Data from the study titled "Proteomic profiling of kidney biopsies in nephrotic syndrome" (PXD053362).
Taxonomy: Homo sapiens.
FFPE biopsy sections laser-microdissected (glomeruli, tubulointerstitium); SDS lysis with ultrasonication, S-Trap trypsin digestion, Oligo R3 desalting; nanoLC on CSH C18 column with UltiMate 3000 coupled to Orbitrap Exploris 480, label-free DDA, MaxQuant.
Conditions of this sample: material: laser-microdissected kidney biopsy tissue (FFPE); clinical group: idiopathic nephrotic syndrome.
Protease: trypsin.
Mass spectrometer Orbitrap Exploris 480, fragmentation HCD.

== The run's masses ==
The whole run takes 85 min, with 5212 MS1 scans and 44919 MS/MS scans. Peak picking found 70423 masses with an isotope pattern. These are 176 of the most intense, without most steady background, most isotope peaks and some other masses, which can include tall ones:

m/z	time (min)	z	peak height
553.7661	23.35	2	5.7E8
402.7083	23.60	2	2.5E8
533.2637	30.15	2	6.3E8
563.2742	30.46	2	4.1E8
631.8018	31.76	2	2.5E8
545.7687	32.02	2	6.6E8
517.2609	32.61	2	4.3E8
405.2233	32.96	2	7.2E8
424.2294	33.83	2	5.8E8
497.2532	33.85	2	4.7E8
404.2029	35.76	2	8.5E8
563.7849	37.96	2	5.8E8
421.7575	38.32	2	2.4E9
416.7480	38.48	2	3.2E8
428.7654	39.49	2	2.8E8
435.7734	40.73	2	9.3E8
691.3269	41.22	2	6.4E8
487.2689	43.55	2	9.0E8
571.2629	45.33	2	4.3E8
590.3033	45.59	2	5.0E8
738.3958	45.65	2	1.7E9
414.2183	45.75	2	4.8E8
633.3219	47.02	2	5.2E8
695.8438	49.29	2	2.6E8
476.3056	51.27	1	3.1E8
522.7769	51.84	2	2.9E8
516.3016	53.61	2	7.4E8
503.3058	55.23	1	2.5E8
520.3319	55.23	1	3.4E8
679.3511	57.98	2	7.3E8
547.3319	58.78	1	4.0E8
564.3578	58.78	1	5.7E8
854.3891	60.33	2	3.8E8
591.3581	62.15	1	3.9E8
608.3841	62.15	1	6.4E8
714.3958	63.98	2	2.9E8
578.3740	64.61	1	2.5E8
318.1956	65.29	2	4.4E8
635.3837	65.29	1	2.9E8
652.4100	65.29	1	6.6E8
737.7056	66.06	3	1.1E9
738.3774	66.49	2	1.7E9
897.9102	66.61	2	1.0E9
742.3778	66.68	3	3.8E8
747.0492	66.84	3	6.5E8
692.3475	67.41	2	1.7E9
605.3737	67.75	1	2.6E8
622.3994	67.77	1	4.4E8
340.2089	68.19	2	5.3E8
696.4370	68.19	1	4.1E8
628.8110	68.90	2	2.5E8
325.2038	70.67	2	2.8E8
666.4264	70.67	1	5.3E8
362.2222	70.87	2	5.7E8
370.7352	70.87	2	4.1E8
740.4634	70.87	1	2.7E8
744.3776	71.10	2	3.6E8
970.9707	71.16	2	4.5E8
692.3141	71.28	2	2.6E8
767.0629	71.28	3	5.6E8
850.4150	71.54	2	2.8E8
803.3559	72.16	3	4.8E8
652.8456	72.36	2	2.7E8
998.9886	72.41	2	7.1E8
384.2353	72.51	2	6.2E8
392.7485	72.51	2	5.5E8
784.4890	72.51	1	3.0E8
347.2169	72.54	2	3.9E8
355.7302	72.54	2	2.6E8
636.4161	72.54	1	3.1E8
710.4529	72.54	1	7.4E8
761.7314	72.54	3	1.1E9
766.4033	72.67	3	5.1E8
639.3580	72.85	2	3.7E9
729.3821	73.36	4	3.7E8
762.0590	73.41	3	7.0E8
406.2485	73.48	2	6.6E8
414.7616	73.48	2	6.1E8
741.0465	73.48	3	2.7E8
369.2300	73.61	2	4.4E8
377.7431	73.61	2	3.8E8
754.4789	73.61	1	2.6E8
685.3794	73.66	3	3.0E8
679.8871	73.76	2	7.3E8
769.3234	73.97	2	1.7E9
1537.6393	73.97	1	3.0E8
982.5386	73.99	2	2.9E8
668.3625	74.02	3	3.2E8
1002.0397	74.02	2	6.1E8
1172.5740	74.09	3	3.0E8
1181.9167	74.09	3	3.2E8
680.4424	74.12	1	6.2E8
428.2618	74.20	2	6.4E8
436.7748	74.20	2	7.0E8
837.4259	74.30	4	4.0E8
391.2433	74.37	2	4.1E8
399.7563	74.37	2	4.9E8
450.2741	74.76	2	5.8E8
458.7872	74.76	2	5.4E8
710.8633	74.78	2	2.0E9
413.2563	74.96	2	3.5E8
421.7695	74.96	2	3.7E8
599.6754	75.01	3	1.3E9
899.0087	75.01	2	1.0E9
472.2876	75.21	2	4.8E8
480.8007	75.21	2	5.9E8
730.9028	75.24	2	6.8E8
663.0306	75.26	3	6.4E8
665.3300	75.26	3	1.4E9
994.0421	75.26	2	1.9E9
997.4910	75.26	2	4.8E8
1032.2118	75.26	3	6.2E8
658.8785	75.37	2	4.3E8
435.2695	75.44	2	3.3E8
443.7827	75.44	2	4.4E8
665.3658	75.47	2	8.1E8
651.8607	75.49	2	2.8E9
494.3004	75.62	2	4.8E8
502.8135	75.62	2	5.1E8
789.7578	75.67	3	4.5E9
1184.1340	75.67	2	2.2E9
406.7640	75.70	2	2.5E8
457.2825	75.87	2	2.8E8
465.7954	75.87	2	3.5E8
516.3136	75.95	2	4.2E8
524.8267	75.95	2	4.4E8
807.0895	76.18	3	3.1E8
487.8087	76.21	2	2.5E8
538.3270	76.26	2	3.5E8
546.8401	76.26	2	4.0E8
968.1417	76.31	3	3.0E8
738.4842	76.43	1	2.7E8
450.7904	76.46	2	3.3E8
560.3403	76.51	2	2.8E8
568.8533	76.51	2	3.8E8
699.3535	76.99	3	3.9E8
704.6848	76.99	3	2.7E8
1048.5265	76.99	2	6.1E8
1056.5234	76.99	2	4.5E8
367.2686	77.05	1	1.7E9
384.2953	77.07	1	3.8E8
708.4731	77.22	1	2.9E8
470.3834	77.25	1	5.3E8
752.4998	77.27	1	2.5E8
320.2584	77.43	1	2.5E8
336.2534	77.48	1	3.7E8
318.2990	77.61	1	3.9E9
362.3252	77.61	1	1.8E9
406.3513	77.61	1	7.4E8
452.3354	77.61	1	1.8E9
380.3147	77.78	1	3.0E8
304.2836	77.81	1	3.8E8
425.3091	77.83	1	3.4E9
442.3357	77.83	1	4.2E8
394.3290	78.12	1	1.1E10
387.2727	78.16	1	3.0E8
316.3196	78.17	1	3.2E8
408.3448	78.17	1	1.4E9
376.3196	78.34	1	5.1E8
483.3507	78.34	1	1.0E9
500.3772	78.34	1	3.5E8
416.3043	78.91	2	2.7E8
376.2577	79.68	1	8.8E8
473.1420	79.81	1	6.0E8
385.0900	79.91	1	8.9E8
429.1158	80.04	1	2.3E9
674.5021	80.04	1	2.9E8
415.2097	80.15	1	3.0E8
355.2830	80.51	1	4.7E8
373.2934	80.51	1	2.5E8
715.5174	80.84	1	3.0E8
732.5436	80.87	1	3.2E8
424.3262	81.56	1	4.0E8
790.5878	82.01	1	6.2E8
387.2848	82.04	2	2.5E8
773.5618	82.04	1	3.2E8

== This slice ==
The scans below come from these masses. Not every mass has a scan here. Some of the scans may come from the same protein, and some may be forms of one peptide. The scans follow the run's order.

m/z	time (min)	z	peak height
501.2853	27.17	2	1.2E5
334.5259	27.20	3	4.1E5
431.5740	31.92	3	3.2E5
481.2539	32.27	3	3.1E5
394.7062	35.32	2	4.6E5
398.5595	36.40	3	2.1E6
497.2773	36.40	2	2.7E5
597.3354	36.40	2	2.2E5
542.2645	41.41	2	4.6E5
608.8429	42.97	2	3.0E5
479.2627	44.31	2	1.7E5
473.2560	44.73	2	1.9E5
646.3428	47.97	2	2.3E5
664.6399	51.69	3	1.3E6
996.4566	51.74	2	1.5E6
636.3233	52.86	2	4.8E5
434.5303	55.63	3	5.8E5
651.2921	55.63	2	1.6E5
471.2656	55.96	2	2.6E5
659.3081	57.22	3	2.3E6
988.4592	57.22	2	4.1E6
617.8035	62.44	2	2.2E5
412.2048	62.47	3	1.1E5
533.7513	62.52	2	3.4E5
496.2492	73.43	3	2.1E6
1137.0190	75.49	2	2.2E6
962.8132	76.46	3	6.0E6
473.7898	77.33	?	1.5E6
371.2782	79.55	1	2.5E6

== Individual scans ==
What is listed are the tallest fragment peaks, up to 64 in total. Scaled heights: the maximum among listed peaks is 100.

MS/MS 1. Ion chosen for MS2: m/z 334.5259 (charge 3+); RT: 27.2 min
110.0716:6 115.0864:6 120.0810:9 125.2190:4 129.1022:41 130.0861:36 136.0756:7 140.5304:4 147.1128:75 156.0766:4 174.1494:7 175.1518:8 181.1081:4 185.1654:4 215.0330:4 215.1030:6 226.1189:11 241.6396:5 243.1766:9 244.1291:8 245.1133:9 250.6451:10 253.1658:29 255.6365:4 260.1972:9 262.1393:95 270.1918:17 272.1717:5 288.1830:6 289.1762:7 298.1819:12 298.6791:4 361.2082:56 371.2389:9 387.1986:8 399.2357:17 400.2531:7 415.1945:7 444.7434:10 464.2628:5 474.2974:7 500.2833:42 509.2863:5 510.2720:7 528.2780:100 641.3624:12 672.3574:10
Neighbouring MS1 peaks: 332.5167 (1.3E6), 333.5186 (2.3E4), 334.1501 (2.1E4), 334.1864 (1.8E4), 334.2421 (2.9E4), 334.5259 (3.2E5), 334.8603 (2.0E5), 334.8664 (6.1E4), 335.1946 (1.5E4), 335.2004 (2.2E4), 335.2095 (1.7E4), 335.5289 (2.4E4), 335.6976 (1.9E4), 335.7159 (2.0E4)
Annotation: 129.1022 y1-H2O+ | 130.0861 y1-NH3+ | 147.1128 y1+ | 181.1081 y3++ | 215.1030 VD internal | 244.1291 y2-H2O+ | 245.1133 y2-NH3+ | 253.1658 b2-NH3+ | 255.6365 b4-H2O++ | 262.1393 y2+ | 270.1918 b2+ | 361.2082 y3+ | 371.2389 a3+ | 399.2357 b3+ | 415.1945 REE internal | 444.7434 y7++ | 474.2974 y4+ | 500.2833 a4+ | 510.2720 b4-H2O+ | 528.2780 b4+ | 641.3624 b5+
Best hit: LREEIVDK
Confidence: firm
Source protein: Periplakin (PPL, O60437)

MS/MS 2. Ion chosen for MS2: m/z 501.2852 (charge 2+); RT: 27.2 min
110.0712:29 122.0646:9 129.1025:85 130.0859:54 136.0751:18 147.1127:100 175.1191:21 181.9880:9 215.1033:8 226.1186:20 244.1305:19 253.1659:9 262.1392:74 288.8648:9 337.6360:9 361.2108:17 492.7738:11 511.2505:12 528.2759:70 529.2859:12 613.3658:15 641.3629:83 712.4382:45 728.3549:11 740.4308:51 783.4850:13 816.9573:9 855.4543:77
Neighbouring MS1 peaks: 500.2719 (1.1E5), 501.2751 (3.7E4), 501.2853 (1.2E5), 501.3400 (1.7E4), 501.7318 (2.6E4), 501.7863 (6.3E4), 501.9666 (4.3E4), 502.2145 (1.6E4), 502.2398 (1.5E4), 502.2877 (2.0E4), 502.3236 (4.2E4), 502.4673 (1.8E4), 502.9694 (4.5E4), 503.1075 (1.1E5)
Same neutral mass as scan 1, at another charge and at about the same time. Recurring here: that scan's b4+, b5+, y1+, y2+ and y3+.
Annotation: 129.1025 y1-H2O+ | 130.0859 y1-NH3+ | 147.1127 y1+ | 215.1033 VD internal | 244.1305 y2-H2O+ | 253.1659 b2-NH3+ | 262.1392 y2+ | 361.2108 y3+ | 492.7738 p-NH3++ | 511.2505 b4-NH3+ | 528.2759 b4+ | 613.3658 a5+ | 641.3629 b5+ | 712.4382 a6+ | 740.4308 b6+ | 855.4543 b7+
Best hit: LREEIVDK
Confidence: good
Source protein: Periplakin (PPL, O60437)

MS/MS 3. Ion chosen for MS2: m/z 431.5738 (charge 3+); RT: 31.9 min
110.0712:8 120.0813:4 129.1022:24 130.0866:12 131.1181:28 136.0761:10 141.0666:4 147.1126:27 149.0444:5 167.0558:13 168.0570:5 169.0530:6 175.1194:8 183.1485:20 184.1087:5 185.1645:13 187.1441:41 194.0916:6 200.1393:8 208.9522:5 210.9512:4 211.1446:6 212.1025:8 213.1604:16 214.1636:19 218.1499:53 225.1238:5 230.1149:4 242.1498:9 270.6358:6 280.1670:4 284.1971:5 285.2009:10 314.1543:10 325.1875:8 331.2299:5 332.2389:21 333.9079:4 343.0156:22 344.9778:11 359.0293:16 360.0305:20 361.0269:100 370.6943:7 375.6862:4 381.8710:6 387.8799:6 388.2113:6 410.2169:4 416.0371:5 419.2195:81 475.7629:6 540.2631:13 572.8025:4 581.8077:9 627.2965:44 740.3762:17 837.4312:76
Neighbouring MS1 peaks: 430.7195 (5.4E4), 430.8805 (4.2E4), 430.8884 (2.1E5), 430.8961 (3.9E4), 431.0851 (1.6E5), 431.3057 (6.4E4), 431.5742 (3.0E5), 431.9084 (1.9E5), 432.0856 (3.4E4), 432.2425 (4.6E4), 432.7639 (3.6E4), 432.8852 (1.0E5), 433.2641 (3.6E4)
Annotation: 110.0712 H immonium | 175.1194 y1+ | 225.1238 b2-NH3+ | 242.1498 b2+ | 270.6358 y4++ | 314.1543 y5++ | 325.1875 b3-H2O+ | 370.6943 y6++ | 410.2169 y7-H2O++ | 419.2195 y7++ | 475.7629 y8++ | 540.2631 y4+ | 581.8077 y10-NH3++ | 627.2965 y5+ | 740.3762 y6+ | 837.4312 y7+
Best hit: IQTLPLSHNNR
Confidence: firm
Source protein: Kallikrein-13 (KLK13, Q9UKR3)

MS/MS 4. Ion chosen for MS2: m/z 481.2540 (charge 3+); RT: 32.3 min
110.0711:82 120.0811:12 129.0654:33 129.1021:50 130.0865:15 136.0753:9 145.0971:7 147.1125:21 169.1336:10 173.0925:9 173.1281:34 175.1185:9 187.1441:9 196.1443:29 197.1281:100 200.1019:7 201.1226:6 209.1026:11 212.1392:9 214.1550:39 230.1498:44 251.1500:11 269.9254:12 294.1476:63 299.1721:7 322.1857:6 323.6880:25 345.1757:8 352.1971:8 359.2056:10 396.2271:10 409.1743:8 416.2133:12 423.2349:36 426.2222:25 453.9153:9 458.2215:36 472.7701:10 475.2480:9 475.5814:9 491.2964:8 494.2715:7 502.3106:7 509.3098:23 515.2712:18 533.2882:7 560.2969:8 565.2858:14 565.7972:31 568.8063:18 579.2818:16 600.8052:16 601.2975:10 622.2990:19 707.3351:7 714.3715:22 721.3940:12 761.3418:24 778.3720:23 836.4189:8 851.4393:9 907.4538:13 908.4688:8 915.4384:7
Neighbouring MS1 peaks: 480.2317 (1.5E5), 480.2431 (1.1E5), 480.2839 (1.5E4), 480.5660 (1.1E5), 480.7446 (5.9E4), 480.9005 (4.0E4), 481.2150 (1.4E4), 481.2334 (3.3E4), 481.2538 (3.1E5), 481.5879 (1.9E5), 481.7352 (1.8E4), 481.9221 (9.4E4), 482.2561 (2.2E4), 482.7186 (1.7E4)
Annotation: 110.0711 H immonium | 129.1021 y1-H2O+ | 130.0865 y1-NH3+ | 145.0971 AT-CO internal | 147.1125 y1+ | 173.0925 AT internal | 200.1019 AQ internal | 209.1026 HA internal | 214.1550 a2+ | 230.1498 y2-CH4SO+ | 251.1500 LH internal | 294.1476 y2+ | 299.1721 AQV internal | 322.1857 LHA internal | 323.6880 b6-H2O++ | 345.1757 y3-CH4SO+ | 352.1971 TLH internal | 359.2056 b7-H2O++ | 396.2271 b4-H2O+ | 409.1743 y3+ | 416.2133 y4-CH4SO+ | 423.2349 b8-H2O++ | 426.2222 y8-CH4SO++ | 458.2215 y8++ | 472.7701 b9-H2O++ | 475.2480 p-H2O+++ | 475.5814 p-NH3+++ | 509.3098 b5-H2O+ | 533.2882 y10-CH4SO++ | 565.2858 y10++ | 565.7972 b11-H2O++ | 568.8063 y11-CH4SO++ | 579.2818 y5+ | 600.8052 y11++ | 707.3351 y6+ | 714.3715 y7-CH4SO+ | 761.3418 y7-NH3+ | 778.3720 y7+ | 851.4393 y8-CH4SO+ | 915.4384 y8+
Best hit: QIATLHAQVADM(ox)K
Confidence: firm
Source protein: Myosin-9 (MYH9, P35579)

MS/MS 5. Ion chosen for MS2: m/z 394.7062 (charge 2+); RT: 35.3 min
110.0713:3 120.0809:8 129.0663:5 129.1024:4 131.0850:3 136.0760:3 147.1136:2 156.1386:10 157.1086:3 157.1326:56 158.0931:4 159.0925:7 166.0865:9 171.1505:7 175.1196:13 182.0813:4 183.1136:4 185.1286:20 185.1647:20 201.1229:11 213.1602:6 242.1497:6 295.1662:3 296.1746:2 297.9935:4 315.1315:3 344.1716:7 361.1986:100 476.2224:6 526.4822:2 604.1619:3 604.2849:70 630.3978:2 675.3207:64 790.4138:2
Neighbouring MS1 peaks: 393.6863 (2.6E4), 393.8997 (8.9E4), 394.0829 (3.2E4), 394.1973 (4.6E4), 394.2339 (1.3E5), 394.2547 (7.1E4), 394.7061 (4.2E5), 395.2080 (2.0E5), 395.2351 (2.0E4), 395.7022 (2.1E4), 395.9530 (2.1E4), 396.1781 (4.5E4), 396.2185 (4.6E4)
Annotation: 129.0663 AG internal | 157.1086 y1-H2O+ | 157.1326 a2+ | 158.0931 y1-NH3+ | 159.0925 W immonium | 175.1196 y1+ | 185.1286 b2+ | 242.1497 b3+ | 315.1315 AGAD internal | 344.1716 y2-NH3+ | 361.1986 y2+ | 476.2224 y3+ | 604.2849 y5+ | 675.3207 y6+
Best hit: LAGADWR
Confidence: firm
Source protein: Lysoplasmalogenase TMEM86A (TMEM86A, Q8N2M4)

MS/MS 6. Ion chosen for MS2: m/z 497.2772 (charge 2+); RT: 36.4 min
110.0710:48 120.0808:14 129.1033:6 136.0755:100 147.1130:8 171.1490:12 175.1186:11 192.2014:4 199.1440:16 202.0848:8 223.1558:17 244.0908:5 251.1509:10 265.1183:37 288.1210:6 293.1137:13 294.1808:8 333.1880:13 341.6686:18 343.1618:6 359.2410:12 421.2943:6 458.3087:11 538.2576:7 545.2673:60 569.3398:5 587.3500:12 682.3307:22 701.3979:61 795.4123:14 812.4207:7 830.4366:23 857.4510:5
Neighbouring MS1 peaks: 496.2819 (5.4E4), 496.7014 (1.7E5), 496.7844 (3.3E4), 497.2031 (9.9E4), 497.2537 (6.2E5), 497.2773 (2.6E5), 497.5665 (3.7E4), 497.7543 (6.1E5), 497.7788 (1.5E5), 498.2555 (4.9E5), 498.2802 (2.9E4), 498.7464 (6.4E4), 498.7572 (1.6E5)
Annotation: 110.0710 H immonium | 171.1490 a2+ | 175.1186 y1+ | 199.1440 b2+ | 333.1880 y3+ | 341.6686 y6++ | 545.2673 y5+ | 682.3307 y6+ | 795.4123 y7+
Best hit: VVIHPDTGR
Confidence: firm
Source protein: Periplakin (PPL, O60437)

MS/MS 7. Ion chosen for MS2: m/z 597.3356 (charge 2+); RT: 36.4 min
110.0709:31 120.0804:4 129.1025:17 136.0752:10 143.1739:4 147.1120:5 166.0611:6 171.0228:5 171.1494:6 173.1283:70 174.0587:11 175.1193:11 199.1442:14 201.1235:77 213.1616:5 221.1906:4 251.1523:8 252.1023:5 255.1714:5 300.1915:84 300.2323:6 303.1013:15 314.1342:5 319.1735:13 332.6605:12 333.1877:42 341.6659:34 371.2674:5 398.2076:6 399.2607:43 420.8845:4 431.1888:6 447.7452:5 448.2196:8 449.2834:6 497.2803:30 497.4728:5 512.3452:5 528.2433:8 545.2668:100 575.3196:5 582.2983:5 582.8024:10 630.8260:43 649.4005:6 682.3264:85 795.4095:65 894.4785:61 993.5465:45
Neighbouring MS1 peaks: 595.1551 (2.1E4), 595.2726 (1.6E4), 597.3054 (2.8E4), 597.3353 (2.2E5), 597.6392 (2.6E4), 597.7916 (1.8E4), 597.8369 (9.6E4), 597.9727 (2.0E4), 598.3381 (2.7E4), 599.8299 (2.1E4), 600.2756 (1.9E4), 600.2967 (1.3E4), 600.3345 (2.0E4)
Compared with scan 6, the neutral mass is about 200.12 Da heavier. The two peak together, so the shorter may have broken off the longer in the ion source. The peaks in common include that scan's y1+, y3+, y5+, y6+, y6++ and y7+. Shifted by that mass: that scan's b2+ to 399.2607 (b4+ here).
Annotation: 110.0709 H immonium | 171.1494 VV-CO internal | 173.1283 a2+ | 175.1193 y1+ | 199.1442 VV internal | 201.1235 b2+ | 213.1616 IV internal | 251.1523 IH internal | 300.1915 b3+ | 314.1342 PDT internal | 332.6605 y6-H2O++ | 333.1877 y3+ | 341.6659 y6++ | 371.2674 a4+ | 398.2076 y7++ | 399.2607 b4+ | 431.1888 y4-NH3+ | 447.7452 y8++ | 448.2196 y4+ | 449.2834 VVIH internal | 497.2803 y9++ | 512.3452 b5+ | 528.2433 y5-NH3+ | 545.2668 y5+ | 649.4005 b6+ | 682.3264 y6+ | 795.4095 y7+ | 894.4785 y8+ | 993.5465 y9+
Best hit: SIVVIHPDTGR
Confidence: firm
Source protein: Periplakin (PPL, O60437)

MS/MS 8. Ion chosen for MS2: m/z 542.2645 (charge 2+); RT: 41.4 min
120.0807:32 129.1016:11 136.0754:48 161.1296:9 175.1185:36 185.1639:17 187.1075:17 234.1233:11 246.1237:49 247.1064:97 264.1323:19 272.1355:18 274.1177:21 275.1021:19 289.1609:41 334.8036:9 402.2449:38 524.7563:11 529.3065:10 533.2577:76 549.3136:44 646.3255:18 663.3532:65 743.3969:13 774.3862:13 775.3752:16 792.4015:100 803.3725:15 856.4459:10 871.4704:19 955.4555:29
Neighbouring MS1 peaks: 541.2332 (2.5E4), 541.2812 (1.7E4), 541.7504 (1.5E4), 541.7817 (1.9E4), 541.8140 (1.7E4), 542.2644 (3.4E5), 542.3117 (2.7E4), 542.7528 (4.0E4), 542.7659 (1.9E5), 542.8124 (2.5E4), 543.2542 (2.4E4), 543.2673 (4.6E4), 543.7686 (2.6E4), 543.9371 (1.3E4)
Annotation: 120.0807 F immonium | 136.0754 Y immonium | 175.1185 y1+ | 264.1323 a2+ | 272.1355 y2-NH3+ | 274.1177 b2-H2O+ | 275.1021 b2-NH3+ | 289.1609 y2+ | 402.2449 y3+ | 533.2577 p-H2O++ | 549.3136 y4+ | 646.3255 y5-NH3+ | 663.3532 y5+ | 774.3862 y6-H2O+ | 775.3752 y6-NH3+ | 792.4015 y6+ | 955.4555 y7+
Best hit: QYENFINR
Confidence: firm
Source protein: Periplakin (PPL, O60437)

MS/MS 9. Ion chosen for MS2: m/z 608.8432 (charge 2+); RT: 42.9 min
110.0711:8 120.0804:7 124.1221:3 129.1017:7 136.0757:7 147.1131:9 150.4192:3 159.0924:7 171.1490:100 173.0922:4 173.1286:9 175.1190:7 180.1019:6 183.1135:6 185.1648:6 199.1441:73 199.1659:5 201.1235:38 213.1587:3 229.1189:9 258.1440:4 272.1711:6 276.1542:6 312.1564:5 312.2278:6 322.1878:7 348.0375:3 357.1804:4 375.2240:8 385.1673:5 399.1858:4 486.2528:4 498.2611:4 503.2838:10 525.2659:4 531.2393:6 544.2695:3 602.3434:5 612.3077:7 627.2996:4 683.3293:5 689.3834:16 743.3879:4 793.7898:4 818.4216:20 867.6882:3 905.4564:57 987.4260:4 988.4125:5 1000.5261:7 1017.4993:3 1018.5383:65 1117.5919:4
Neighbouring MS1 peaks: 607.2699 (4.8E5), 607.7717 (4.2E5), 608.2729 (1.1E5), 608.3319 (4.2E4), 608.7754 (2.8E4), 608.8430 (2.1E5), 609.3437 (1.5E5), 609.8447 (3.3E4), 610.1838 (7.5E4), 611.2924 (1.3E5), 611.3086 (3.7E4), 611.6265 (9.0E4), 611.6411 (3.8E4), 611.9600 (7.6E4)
Annotation: 129.1017 y1-H2O+ | 147.1131 y1+ | 171.1490 a2+ | 173.1286 LS-CO internal | 183.1135 LS-H2O internal | 185.1648 VL-CO internal | 199.1441 b2+ | 201.1235 LS internal | 213.1587 VL internal | 229.1189 VE internal | 258.1440 y2-H2O+ | 276.1542 y2+ | 312.2278 b3+ | 375.2240 y3+ | 486.2528 y4-NH3+ | 503.2838 y4+ | 602.3434 y5+ | 689.3834 y6+ | 818.4216 y7+ | 905.4564 y8+ | 1000.5261 y9-H2O+ | 1018.5383 y9+ | 1117.5919 y10+
Best hit: VVLSESVQVEK
Confidence: firm
Source protein: Periplakin (PPL, O60437)

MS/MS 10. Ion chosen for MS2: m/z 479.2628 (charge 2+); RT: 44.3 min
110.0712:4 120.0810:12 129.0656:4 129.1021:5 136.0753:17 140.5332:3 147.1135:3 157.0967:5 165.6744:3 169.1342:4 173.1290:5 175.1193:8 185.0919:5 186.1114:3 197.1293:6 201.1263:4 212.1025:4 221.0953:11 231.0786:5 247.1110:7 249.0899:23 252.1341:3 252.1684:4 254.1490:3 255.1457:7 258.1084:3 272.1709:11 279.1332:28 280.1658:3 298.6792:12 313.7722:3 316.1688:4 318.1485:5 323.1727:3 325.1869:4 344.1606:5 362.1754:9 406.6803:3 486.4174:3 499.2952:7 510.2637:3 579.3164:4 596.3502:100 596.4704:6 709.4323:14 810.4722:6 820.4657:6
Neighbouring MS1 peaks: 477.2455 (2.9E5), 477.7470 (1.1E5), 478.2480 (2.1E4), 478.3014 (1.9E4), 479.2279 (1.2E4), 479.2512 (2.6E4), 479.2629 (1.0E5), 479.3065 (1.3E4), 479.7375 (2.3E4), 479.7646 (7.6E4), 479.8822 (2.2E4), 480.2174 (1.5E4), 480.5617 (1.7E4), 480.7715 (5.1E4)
Annotation: 175.1193 y1+ | 185.0919 b2-CH4SO+ | 212.1025 PN internal | 221.0953 a2+ | 231.0786 b2-H2O+ | 249.0899 b2+ | 255.1457 y2-NH3+ | 272.1709 y2+ | 298.6792 y5++ | 325.1869 LPN internal | 344.1606 b3-H2O+ | 362.1754 b3+ | 499.2952 y4+ | 579.3164 y5-NH3+ | 596.3502 y5+ | 709.4323 y6+ | 810.4722 y7+
Best hit: M(ox)TLPNLPR
Confidence: firm
Source protein: PI-PLC X domain-containing protein 1 (PLCXD1, Q9NUJ7)

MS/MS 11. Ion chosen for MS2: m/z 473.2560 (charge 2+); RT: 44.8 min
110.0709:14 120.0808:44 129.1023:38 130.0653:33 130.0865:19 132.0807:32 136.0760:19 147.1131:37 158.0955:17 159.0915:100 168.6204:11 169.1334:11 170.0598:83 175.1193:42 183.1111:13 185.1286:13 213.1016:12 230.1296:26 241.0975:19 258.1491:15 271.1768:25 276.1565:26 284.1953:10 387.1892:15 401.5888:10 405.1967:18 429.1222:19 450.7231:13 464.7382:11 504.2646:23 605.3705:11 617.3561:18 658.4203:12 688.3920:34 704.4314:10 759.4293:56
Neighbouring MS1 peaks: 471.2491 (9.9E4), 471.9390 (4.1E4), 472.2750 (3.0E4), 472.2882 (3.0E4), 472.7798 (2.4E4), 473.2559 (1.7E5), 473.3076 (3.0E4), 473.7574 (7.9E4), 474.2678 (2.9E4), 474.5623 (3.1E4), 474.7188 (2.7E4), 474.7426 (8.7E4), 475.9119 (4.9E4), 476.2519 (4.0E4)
Annotation: 129.1023 y1-H2O+ | 130.0865 y1-NH3+ | 147.1131 y1+ | 159.0915 W immonium | 185.1286 AL internal | 230.1296 a2+ | 258.1491 y2-H2O+ | 276.1565 y2+ | 387.1892 y3-H2O+ | 405.1967 y3+ | 464.7382 p-NH3++ | 504.2646 y4+ | 617.3561 y5+ | 688.3920 y6+ | 759.4293 y7+
Best hit: WAALVEEK
Confidence: firm
Source protein: Periplakin (PPL, O60437)

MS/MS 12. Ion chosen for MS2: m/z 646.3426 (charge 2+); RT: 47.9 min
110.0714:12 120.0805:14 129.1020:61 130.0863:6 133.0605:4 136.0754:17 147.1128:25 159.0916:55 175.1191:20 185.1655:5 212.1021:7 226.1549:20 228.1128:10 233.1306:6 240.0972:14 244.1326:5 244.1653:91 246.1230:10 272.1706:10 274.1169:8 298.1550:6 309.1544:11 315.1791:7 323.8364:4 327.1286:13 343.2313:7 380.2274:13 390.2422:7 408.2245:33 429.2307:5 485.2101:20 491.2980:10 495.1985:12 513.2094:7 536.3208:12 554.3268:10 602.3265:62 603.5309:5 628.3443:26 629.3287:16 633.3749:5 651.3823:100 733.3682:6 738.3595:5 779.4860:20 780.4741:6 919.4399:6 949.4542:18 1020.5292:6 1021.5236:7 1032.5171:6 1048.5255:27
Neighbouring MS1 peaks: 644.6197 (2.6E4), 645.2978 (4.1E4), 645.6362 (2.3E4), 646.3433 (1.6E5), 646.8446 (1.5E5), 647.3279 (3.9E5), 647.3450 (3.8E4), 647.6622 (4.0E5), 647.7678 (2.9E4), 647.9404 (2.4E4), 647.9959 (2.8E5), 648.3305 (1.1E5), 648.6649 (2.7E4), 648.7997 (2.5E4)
Annotation: 129.1020 y1-H2O+ | 130.0863 y1-NH3+ | 147.1128 y1+ | 159.0916 W immonium | 212.1021 a2+ | 226.1549 y2-H2O+ | 240.0972 b2+ | 244.1653 y2+ | 246.1230 SW-CO internal | 274.1169 SW internal | 309.1544 PPN internal | 315.1791 WK internal | 327.1286 b3+ | 343.2313 y3+ | 390.2422 y7++ | 408.2245 PPNV internal | 495.1985 b4-H2O+ | 513.2094 b4+ | 554.3268 y5+ | 651.3823 y6+ | 738.3595 b6+ | 779.4860 y7+ | 949.4542 b8+ | 1020.5292 a9+ | 1021.5236 a9+ iso1 | 1048.5255 b9+
Best hit: (pyro)-QQSWKPPNVPK
Confidence: firm
Source protein: Late cornified envelope protein 6A (LCE6A, A0A183)

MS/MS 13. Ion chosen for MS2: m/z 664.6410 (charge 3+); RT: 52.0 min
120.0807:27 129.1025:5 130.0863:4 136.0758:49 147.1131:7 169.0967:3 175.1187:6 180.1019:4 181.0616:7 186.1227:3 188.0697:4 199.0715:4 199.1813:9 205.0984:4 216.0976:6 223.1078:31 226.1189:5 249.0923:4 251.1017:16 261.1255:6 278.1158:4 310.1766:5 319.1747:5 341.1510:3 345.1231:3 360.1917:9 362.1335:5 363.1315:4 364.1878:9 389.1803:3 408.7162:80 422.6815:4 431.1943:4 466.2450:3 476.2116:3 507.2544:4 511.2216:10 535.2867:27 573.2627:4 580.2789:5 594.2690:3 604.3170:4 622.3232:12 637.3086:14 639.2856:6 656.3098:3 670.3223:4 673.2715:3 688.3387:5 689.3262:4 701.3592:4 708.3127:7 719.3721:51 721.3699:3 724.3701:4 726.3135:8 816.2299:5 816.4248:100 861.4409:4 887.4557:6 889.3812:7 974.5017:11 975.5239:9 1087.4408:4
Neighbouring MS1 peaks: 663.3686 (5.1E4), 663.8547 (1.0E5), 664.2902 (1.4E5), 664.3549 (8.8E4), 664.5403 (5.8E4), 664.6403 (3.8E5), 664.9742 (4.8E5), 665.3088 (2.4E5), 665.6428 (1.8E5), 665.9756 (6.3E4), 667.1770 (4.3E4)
Annotation: 129.1025 y1-H2O+ | 130.0863 y1-NH3+ | 136.0758 Y immonium | 147.1131 y1+ | 169.0967 AP internal | 216.0976 TN internal | 223.1078 a2+ | 226.1189 PQ internal | 249.0923 M(ox)T internal | 251.1017 b2+ | 261.1255 LM(ox) internal | 278.1158 NY internal | 310.1766 y2+ | 345.1231 M(ox)TN-H2O internal | 360.1917 y6++ | 363.1315 M(ox)TN internal | 364.1878 b3+ | 389.1803 PQY internal | 408.7162 y7++ | 476.2116 SPQY internal | 507.2544 PPSPQ internal | 511.2216 b4+ | 535.2867 y4+ | 604.3170 y5-H2O+ | 622.3232 y5+ | 670.3223 PPSPQY internal | 701.3592 y6-H2O+ | 708.3127 b6-H2O+ | 719.3721 y6+ | 726.3135 b6+ | 816.4248 y7+ | 887.4557 y8+ | 889.3812 b7+ | 974.5017 y9+ | 1087.4408 b9-H2O+
Best hit: SYLM(ox)TNYESAPPSPQYK
Confidence: firm
Source protein: Gamma-glutamylcyclotransferase (GGCT, O75223)

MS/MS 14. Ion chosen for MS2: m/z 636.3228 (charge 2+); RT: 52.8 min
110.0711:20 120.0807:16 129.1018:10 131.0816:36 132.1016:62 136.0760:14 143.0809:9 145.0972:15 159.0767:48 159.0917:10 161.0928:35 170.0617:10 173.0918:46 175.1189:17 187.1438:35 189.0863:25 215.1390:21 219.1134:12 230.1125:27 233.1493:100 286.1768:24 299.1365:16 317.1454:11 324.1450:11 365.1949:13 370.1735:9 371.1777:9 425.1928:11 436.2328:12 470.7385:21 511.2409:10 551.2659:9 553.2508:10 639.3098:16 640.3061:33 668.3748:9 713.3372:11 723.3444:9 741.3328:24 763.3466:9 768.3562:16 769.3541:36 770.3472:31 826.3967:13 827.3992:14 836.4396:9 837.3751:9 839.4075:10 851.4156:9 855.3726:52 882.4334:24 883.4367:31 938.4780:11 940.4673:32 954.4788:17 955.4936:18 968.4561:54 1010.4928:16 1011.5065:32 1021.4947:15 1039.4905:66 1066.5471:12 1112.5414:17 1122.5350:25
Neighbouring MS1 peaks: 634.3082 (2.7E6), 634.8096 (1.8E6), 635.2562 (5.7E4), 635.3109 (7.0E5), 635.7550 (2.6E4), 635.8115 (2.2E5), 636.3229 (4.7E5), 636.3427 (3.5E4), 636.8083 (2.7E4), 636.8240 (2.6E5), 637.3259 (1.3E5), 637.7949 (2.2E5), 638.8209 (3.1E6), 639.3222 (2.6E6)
Annotation: 110.0711 H immonium | 132.1016 y1+ | 145.0972 AT-CO internal | 159.0917 W immonium | 161.0928 a2+ | 173.0918 AT internal | 189.0863 b2+ | 215.1390 y2-H2O+ | 230.1125 QT internal | 233.1493 y2+ | 286.1768 y3-H2O+ | 299.1365 b3-H2O+ | 317.1454 b3+ | 324.1450 WH internal | 365.1949 HGGI internal | 425.1928 TWH internal | 511.2409 b10-H2O++ | 553.2508 QTWH internal | 668.3748 y7+ | 713.3372 a6+ | 741.3328 b6+ | 836.4396 y8-H2O+ | 855.3726 b8+ | 940.4673 a9+ | 955.4936 y9+ | 968.4561 b9+ | 1039.4905 b10+ | 1122.5350 b11-H2O+
Best hit: TSQTWHGGIATI
Confidence: firm
Source protein: Gamma-glutamylcyclotransferase (GGCT, O75223)

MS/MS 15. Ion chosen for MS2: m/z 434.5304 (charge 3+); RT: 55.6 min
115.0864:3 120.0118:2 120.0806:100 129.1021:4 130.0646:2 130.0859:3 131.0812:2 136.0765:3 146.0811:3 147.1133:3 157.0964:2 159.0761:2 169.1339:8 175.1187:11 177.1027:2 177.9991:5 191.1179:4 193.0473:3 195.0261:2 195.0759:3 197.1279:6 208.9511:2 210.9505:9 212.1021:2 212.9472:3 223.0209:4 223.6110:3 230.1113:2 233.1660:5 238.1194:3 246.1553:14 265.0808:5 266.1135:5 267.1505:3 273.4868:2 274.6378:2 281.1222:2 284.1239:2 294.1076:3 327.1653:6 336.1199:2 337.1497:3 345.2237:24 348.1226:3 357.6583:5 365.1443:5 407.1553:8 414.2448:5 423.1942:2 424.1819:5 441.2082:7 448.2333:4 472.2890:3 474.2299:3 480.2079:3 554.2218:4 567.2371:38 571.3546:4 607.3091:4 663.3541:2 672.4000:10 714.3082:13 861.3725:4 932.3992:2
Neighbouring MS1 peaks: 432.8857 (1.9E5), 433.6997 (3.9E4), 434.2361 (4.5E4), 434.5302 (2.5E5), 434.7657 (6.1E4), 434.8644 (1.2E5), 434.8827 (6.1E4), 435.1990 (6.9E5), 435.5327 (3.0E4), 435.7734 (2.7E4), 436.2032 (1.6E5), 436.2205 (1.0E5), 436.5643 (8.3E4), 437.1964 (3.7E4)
Annotation: 120.0806 F immonium | 131.0812 SA-CO internal | 159.0761 SA internal | 175.1187 y1+ | 195.0759 b2-NH3+ | 212.1021 b2+ | 230.1113 SAA internal | 246.1553 y2+ | 281.1222 b3-H2O+ | 284.1239 y4++ | 327.1653 PSAA internal | 345.2237 y3+ | 357.6583 y5++ | 423.1942 b5-H2O+ | 424.1819 b5-NH3+ | 441.2082 b5+ | 474.2299 PSAAF internal | 567.2371 y4+ | 714.3082 y5+ | 861.3725 y6+
Best hit: NPSAAFFC(cys)VAR
Confidence: good
Source protein: Gamma-glutamylcyclotransferase (GGCT, O75223)

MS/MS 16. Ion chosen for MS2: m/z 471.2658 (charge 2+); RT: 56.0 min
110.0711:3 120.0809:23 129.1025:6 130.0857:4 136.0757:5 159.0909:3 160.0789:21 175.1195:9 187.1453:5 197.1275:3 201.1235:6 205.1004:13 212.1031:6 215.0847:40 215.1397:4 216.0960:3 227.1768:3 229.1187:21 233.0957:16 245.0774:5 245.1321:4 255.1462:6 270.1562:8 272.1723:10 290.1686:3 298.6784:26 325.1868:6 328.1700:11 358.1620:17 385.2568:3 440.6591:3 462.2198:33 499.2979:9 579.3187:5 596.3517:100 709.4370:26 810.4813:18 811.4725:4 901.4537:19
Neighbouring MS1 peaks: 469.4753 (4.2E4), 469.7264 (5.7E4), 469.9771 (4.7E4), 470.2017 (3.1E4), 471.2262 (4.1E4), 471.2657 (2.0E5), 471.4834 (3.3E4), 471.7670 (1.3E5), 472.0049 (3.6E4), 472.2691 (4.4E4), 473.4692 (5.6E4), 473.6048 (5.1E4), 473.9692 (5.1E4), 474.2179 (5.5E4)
Compared with scan 10, this peptide measures about 15.99 Da lighter. Recurring here: that scan's y1+, y2+, y4+, y5+, y5++, y6+ and y7+. Shifted by that mass: that scan's b2+ to 233.0957.
Annotation: 175.1195 y1+ | 187.1453 TL-CO internal | 197.1275 TL-H2O internal | 205.1004 a2+ | 212.1031 PN internal | 215.0847 b2-H2O+ | 215.1397 TL internal | 233.0957 b2+ | 255.1462 y2-NH3+ | 272.1723 y2+ | 290.1686 y5-NH3++ | 298.6784 y5++ | 325.1868 LPN internal | 328.1700 b3-H2O+ | 385.2568 y3+ | 499.2979 y4+ | 596.3517 y5+ | 709.4370 y6+ | 810.4813 y7+
Best hit: MTLPNLPR
Confidence: firm
Source protein: PI-PLC X domain-containing protein 1 (PLCXD1, Q9NUJ7)

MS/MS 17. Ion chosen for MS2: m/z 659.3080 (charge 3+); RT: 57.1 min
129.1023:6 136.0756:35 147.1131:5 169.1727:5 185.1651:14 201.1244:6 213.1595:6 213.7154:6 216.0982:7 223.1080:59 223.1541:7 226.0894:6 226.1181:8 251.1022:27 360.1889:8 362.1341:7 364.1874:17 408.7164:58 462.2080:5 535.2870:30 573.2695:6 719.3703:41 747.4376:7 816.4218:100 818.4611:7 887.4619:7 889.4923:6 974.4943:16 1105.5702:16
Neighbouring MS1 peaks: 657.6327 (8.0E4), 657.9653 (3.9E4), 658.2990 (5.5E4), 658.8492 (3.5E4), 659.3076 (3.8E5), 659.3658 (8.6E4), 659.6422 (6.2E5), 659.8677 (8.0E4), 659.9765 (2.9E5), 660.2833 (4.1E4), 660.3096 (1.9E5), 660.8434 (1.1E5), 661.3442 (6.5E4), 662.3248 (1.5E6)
Relative to scan 13, this peptide measures about 16.00 Da lighter. The peaks in common include scan 13's y1+, y4+, y6+, y6++, y7+, y7++, y8+ and y9+.
Annotation: 129.1023 y1-H2O+ | 136.0756 Y immonium | 147.1131 y1+ | 216.0982 TN internal | 223.1080 a2+ | 226.1181 PQ internal | 251.1022 b2+ | 360.1889 y6++ | 364.1874 b3+ | 408.7164 y7++ | 535.2870 y4+ | 573.2695 PSPQY internal | 719.3703 y6+ | 816.4218 y7+ | 887.4619 y8+ | 974.4943 y9+
Best hit: SYLMTNYESAPPSPQYK
Confidence: firm
Source protein: Gamma-glutamylcyclotransferase (GGCT, O75223)

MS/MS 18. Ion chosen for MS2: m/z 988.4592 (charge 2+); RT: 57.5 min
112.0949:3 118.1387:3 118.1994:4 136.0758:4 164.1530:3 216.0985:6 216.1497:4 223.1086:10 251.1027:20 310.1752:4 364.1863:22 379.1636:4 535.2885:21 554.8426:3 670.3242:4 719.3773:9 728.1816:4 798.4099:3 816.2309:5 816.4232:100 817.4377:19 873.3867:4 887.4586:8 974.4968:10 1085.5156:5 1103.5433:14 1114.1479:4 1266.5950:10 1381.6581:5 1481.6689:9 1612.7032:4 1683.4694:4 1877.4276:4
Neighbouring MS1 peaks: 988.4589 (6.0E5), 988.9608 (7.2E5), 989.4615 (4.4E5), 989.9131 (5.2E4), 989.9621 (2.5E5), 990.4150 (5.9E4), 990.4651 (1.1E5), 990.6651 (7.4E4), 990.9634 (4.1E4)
The same neutral mass as scan 17, in a different charge state and at about the same time. Recurring here: that scan's b2+, b3+, y4+, y6+, y7+, y8+ and y9+.
Annotation: 136.0758 Y immonium | 216.0985 TN internal | 223.1086 a2+ | 251.1027 b2+ | 310.1752 y2+ | 364.1863 b3+ | 379.1636 TNY internal | 535.2885 y4+ | 719.3773 y6+ | 798.4099 y7-H2O+ | 816.4232 y7+ | 873.3867 b7+ | 887.4586 y8+ | 974.4968 y9+ | 1085.5156 y10-H2O+ | 1103.5433 y10+ | 1266.5950 y11+ | 1481.6689 y13+ | 1612.7032 y14+
Best hit: SYLMTNYESAPPSPQYK
Confidence: firm
Source protein: Gamma-glutamylcyclotransferase (GGCT, O75223)

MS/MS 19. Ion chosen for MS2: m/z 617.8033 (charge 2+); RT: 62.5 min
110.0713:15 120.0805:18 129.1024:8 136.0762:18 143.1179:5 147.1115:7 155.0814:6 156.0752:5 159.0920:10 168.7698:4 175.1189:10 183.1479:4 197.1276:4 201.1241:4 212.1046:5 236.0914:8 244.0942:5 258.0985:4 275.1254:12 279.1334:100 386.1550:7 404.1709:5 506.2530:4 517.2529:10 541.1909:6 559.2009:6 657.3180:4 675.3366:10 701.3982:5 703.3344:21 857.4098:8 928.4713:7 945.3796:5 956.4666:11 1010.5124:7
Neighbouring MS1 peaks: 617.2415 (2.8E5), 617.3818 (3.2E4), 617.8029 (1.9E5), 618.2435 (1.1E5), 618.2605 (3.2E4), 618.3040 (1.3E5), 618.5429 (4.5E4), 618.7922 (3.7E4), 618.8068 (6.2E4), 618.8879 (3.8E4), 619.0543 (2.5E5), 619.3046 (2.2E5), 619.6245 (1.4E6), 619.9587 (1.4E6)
Annotation: 110.0713 H immonium | 136.0762 Y immonium | 155.0814 PG internal | 159.0920 W immonium | 197.1276 VP internal | 275.1254 b2+ | 279.1334 y2+ | 386.1550 b3-H2O+ | 404.1709 b3+ | 517.2529 b4+ | 675.3366 a5+ | 703.3344 b5+ | 857.4098 b7+ | 956.4666 b8+
Best hit: HHELWPGVPY
Confidence: firm
Source protein: PI-PLC X domain-containing protein 1 (PLCXD1, Q9NUJ7)

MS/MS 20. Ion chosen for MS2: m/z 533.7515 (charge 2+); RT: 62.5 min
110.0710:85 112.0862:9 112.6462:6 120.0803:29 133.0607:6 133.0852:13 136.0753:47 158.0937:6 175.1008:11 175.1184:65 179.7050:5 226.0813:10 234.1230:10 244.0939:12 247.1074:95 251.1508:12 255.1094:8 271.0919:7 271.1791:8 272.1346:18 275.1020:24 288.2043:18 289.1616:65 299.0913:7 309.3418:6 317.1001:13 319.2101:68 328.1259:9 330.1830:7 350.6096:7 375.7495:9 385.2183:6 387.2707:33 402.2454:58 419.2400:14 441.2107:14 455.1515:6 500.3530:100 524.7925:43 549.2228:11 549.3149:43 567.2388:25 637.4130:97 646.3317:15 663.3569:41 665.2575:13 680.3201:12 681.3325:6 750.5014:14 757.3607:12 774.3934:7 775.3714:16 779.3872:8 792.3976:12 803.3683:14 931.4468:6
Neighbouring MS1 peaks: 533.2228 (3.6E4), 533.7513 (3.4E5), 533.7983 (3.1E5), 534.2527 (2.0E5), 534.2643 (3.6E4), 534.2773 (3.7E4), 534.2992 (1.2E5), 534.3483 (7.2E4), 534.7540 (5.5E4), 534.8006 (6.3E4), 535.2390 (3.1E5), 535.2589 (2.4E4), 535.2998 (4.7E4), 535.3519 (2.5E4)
Compared with scan 8, this peptide measures about 17.03 Da lighter. Shared peaks include scan 8's y1+, y2+, y3+, y4+, y5+ and y6+.
Annotation: 112.0862 R-NH3 immonium | 120.0803 F immonium | 136.0753 Y immonium | 158.0937 y1-NH3+ | 175.1184 y1+ | 226.0813 EN-H2O internal | 244.0939 EN internal | 247.1074 a2+ | 272.1346 y2-NH3+ | 275.1020 b2+ | 289.1616 y2+ | 385.2183 y3-NH3+ | 402.2454 y3+ | 549.3149 y4+ | 646.3317 y5-NH3+ | 663.3569 y5+ | 665.2575 b5+ | 774.3934 y6-H2O+ | 775.3714 y6-NH3+ | 792.3976 y6+
Best hit: (pyro)-QYENFINR
Confidence: firm
Source protein: Periplakin (PPL, O60437)

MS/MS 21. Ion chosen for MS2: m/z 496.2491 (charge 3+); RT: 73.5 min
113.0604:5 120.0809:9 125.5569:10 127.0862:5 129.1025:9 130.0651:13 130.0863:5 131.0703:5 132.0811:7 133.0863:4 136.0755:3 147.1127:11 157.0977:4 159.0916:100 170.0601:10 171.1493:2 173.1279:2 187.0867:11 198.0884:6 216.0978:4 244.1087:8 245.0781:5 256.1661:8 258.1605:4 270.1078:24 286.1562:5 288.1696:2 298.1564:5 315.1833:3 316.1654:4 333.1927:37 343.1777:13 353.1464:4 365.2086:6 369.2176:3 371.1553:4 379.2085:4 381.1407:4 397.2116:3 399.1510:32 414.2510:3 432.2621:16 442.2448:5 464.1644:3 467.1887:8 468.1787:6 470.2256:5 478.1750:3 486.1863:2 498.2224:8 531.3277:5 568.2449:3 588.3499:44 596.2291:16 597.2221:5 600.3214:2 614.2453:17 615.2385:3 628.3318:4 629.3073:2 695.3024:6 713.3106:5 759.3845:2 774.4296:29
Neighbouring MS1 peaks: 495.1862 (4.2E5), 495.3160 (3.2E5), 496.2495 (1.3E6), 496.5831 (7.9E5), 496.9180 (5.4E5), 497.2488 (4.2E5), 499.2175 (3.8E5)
Annotation: 129.1025 y1-H2O+ | 130.0863 y1-NH3+ | 147.1127 y1+ | 157.0977 GV internal | 159.0916 W immonium | 198.0884 b2-H2O+ | 216.0978 b2+ | 244.1087 WG internal | 245.0781 DE internal | 256.1661 GVV internal | 258.1605 VW-CO internal | 270.1078 PGD internal | 286.1562 VW internal | 315.1833 y2-H2O+ | 316.1654 y2-NH3+ | 333.1927 y2+ | 343.1777 VWG internal | 353.1464 b4-NH3+ | 379.2085 y6-NH3++ | 399.1510 PGDE internal | 414.2510 y3-H2O+ | 432.2621 y3+ | 442.2448 VWGV internal | 467.1887 b5-H2O+ | 498.2224 PGDEV internal | 531.3277 y4+ | 588.3499 y5+ | 596.2291 b6-H2O+ | 614.2453 b6+ | 695.3024 b7-H2O+ | 713.3106 b7+ | 774.4296 y6+
Best hit: QSPGDEVWGVVWK
Confidence: firm
Source protein: Gamma-glutamylcyclotransferase (GGCT, O75223)

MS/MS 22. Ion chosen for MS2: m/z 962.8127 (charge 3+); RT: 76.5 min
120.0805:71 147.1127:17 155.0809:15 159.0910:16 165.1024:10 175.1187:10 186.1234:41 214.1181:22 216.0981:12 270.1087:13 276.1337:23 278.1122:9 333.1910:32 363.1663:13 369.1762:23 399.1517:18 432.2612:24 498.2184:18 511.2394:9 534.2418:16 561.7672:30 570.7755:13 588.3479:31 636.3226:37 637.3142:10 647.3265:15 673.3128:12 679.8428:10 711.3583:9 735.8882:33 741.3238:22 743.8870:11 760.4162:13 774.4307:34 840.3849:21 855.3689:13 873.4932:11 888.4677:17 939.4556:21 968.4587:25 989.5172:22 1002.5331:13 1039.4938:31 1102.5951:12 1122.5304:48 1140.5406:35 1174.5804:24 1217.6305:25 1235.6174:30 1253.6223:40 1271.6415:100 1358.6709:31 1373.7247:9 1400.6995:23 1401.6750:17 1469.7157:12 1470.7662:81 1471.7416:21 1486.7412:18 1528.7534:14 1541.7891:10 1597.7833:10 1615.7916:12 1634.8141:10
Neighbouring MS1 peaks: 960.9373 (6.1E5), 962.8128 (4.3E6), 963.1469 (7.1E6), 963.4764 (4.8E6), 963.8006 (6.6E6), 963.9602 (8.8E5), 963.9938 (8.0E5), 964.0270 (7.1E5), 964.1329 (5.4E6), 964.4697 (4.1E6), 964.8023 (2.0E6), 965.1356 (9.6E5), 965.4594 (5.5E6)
Compared with scan 21, the neutral mass is about 1399.69 Da heavier. The peaks in common include that scan's y1+, y2+, y3+, y5+ and y6+. Shifted by that mass: that scan's b2+ to 1615.7916 (b15+ here).
Annotation: 120.0805 F immonium | 147.1127 y1+ | 155.0809 PG internal | 159.0910 W immonium | 216.0981 SQ internal | 270.1087 PGD internal | 276.1337 FQ internal | 333.1910 y2+ | 363.1663 FQS internal | 399.1517 PGDE internal | 432.2612 y3+ | 498.2184 PGDEV internal | 511.2394 b10-H2O++ | 561.7672 b11-H2O++ | 570.7755 b11++ | 588.3479 y5+ | 636.3226 y11++ | 679.8428 y12++ | 741.3238 b6+ | 774.4307 y6+ | 855.3689 b8+ | 873.4932 y7+ | 968.4587 b9+ | 1002.5331 y8+ | 1039.4938 b10+ | 1122.5304 b11-H2O+ | 1140.5406 b11+ | 1174.5804 y10+ | 1235.6174 b12-H2O+ | 1253.6223 b12+ | 1271.6415 y11+ | 1358.6709 y12+ | 1400.6995 b13+ | 1469.7157 y13-NH3+ | 1486.7412 y13+ | 1528.7534 b14+ | 1597.7833 b15-H2O+ | 1615.7916 b15+
Best hit: TSQTWHGGIATIFQSPGDEVWGVVWK
Confidence: firm
Source protein: Gamma-glutamylcyclotransferase (GGCT, O75223)

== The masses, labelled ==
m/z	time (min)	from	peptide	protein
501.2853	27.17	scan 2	LREEIVDK	PPL
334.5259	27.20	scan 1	LREEIVDK	PPL
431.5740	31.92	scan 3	IQTLPLSHNNR	KLK13
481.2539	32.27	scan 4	QIATLHAQVADM(ox)K	MYH9
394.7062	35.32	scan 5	LAGADWR	TMEM86A
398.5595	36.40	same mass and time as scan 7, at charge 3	SIVVIHPDTGR	PPL
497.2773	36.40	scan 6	VVIHPDTGR	PPL
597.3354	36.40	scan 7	SIVVIHPDTGR	PPL
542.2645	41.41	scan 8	QYENFINR	PPL
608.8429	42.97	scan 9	VVLSESVQVEK	PPL
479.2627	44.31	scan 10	M(ox)TLPNLPR	PLCXD1
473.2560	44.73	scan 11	WAALVEEK	PPL
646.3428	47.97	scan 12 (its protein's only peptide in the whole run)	(pyro)-QQSWKPPNVPK	LCE6A (rests on one peptide)
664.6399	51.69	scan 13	SYLM(ox)TNYESAPPSPQYK	GGCT
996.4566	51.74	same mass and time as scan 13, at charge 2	SYLM(ox)TNYESAPPSPQYK	GGCT
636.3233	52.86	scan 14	TSQTWHGGIATI	GGCT
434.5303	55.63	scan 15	NPSAAFFC(cys)VAR	GGCT
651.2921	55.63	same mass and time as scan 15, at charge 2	NPSAAFFC(cys)VAR	GGCT
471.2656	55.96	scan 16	MTLPNLPR	PLCXD1
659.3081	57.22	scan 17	SYLMTNYESAPPSPQYK	GGCT
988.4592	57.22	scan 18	SYLMTNYESAPPSPQYK	GGCT
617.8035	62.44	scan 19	HHELWPGVPY	PLCXD1
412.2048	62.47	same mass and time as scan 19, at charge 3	HHELWPGVPY	PLCXD1
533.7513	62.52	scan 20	(pyro)-QYENFINR	PPL
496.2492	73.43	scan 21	QSPGDEVWGVVWK	GGCT
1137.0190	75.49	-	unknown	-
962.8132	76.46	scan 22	TSQTWHGGIATIFQSPGDEVWGVVWK	GGCT
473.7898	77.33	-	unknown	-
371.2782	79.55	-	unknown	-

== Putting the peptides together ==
- Scans 1, 2, 6, 7, 8, 9, 11 and 20: 6 peptides of Periplakin (PPL, O60437). These scans cover residues 138-145, 254-261, 1251-1258, 1499-1509 and 1657-1667 of its 1756 residues.
- Scans 10, 16 and 19: 2 peptides of PI-PLC X domain-containing protein 1 (PLCXD1, Q9NUJ7). These scans cover residues 211-220 and 272-279 of its 323 residues.
- Scans 13, 14, 15, 17, 18, 21 and 22: 5 peptides of Gamma-glutamylcyclotransferase (GGCT, O75223). These scans cover residues 35-45, 60-85 and 124-140 of its 188 residues.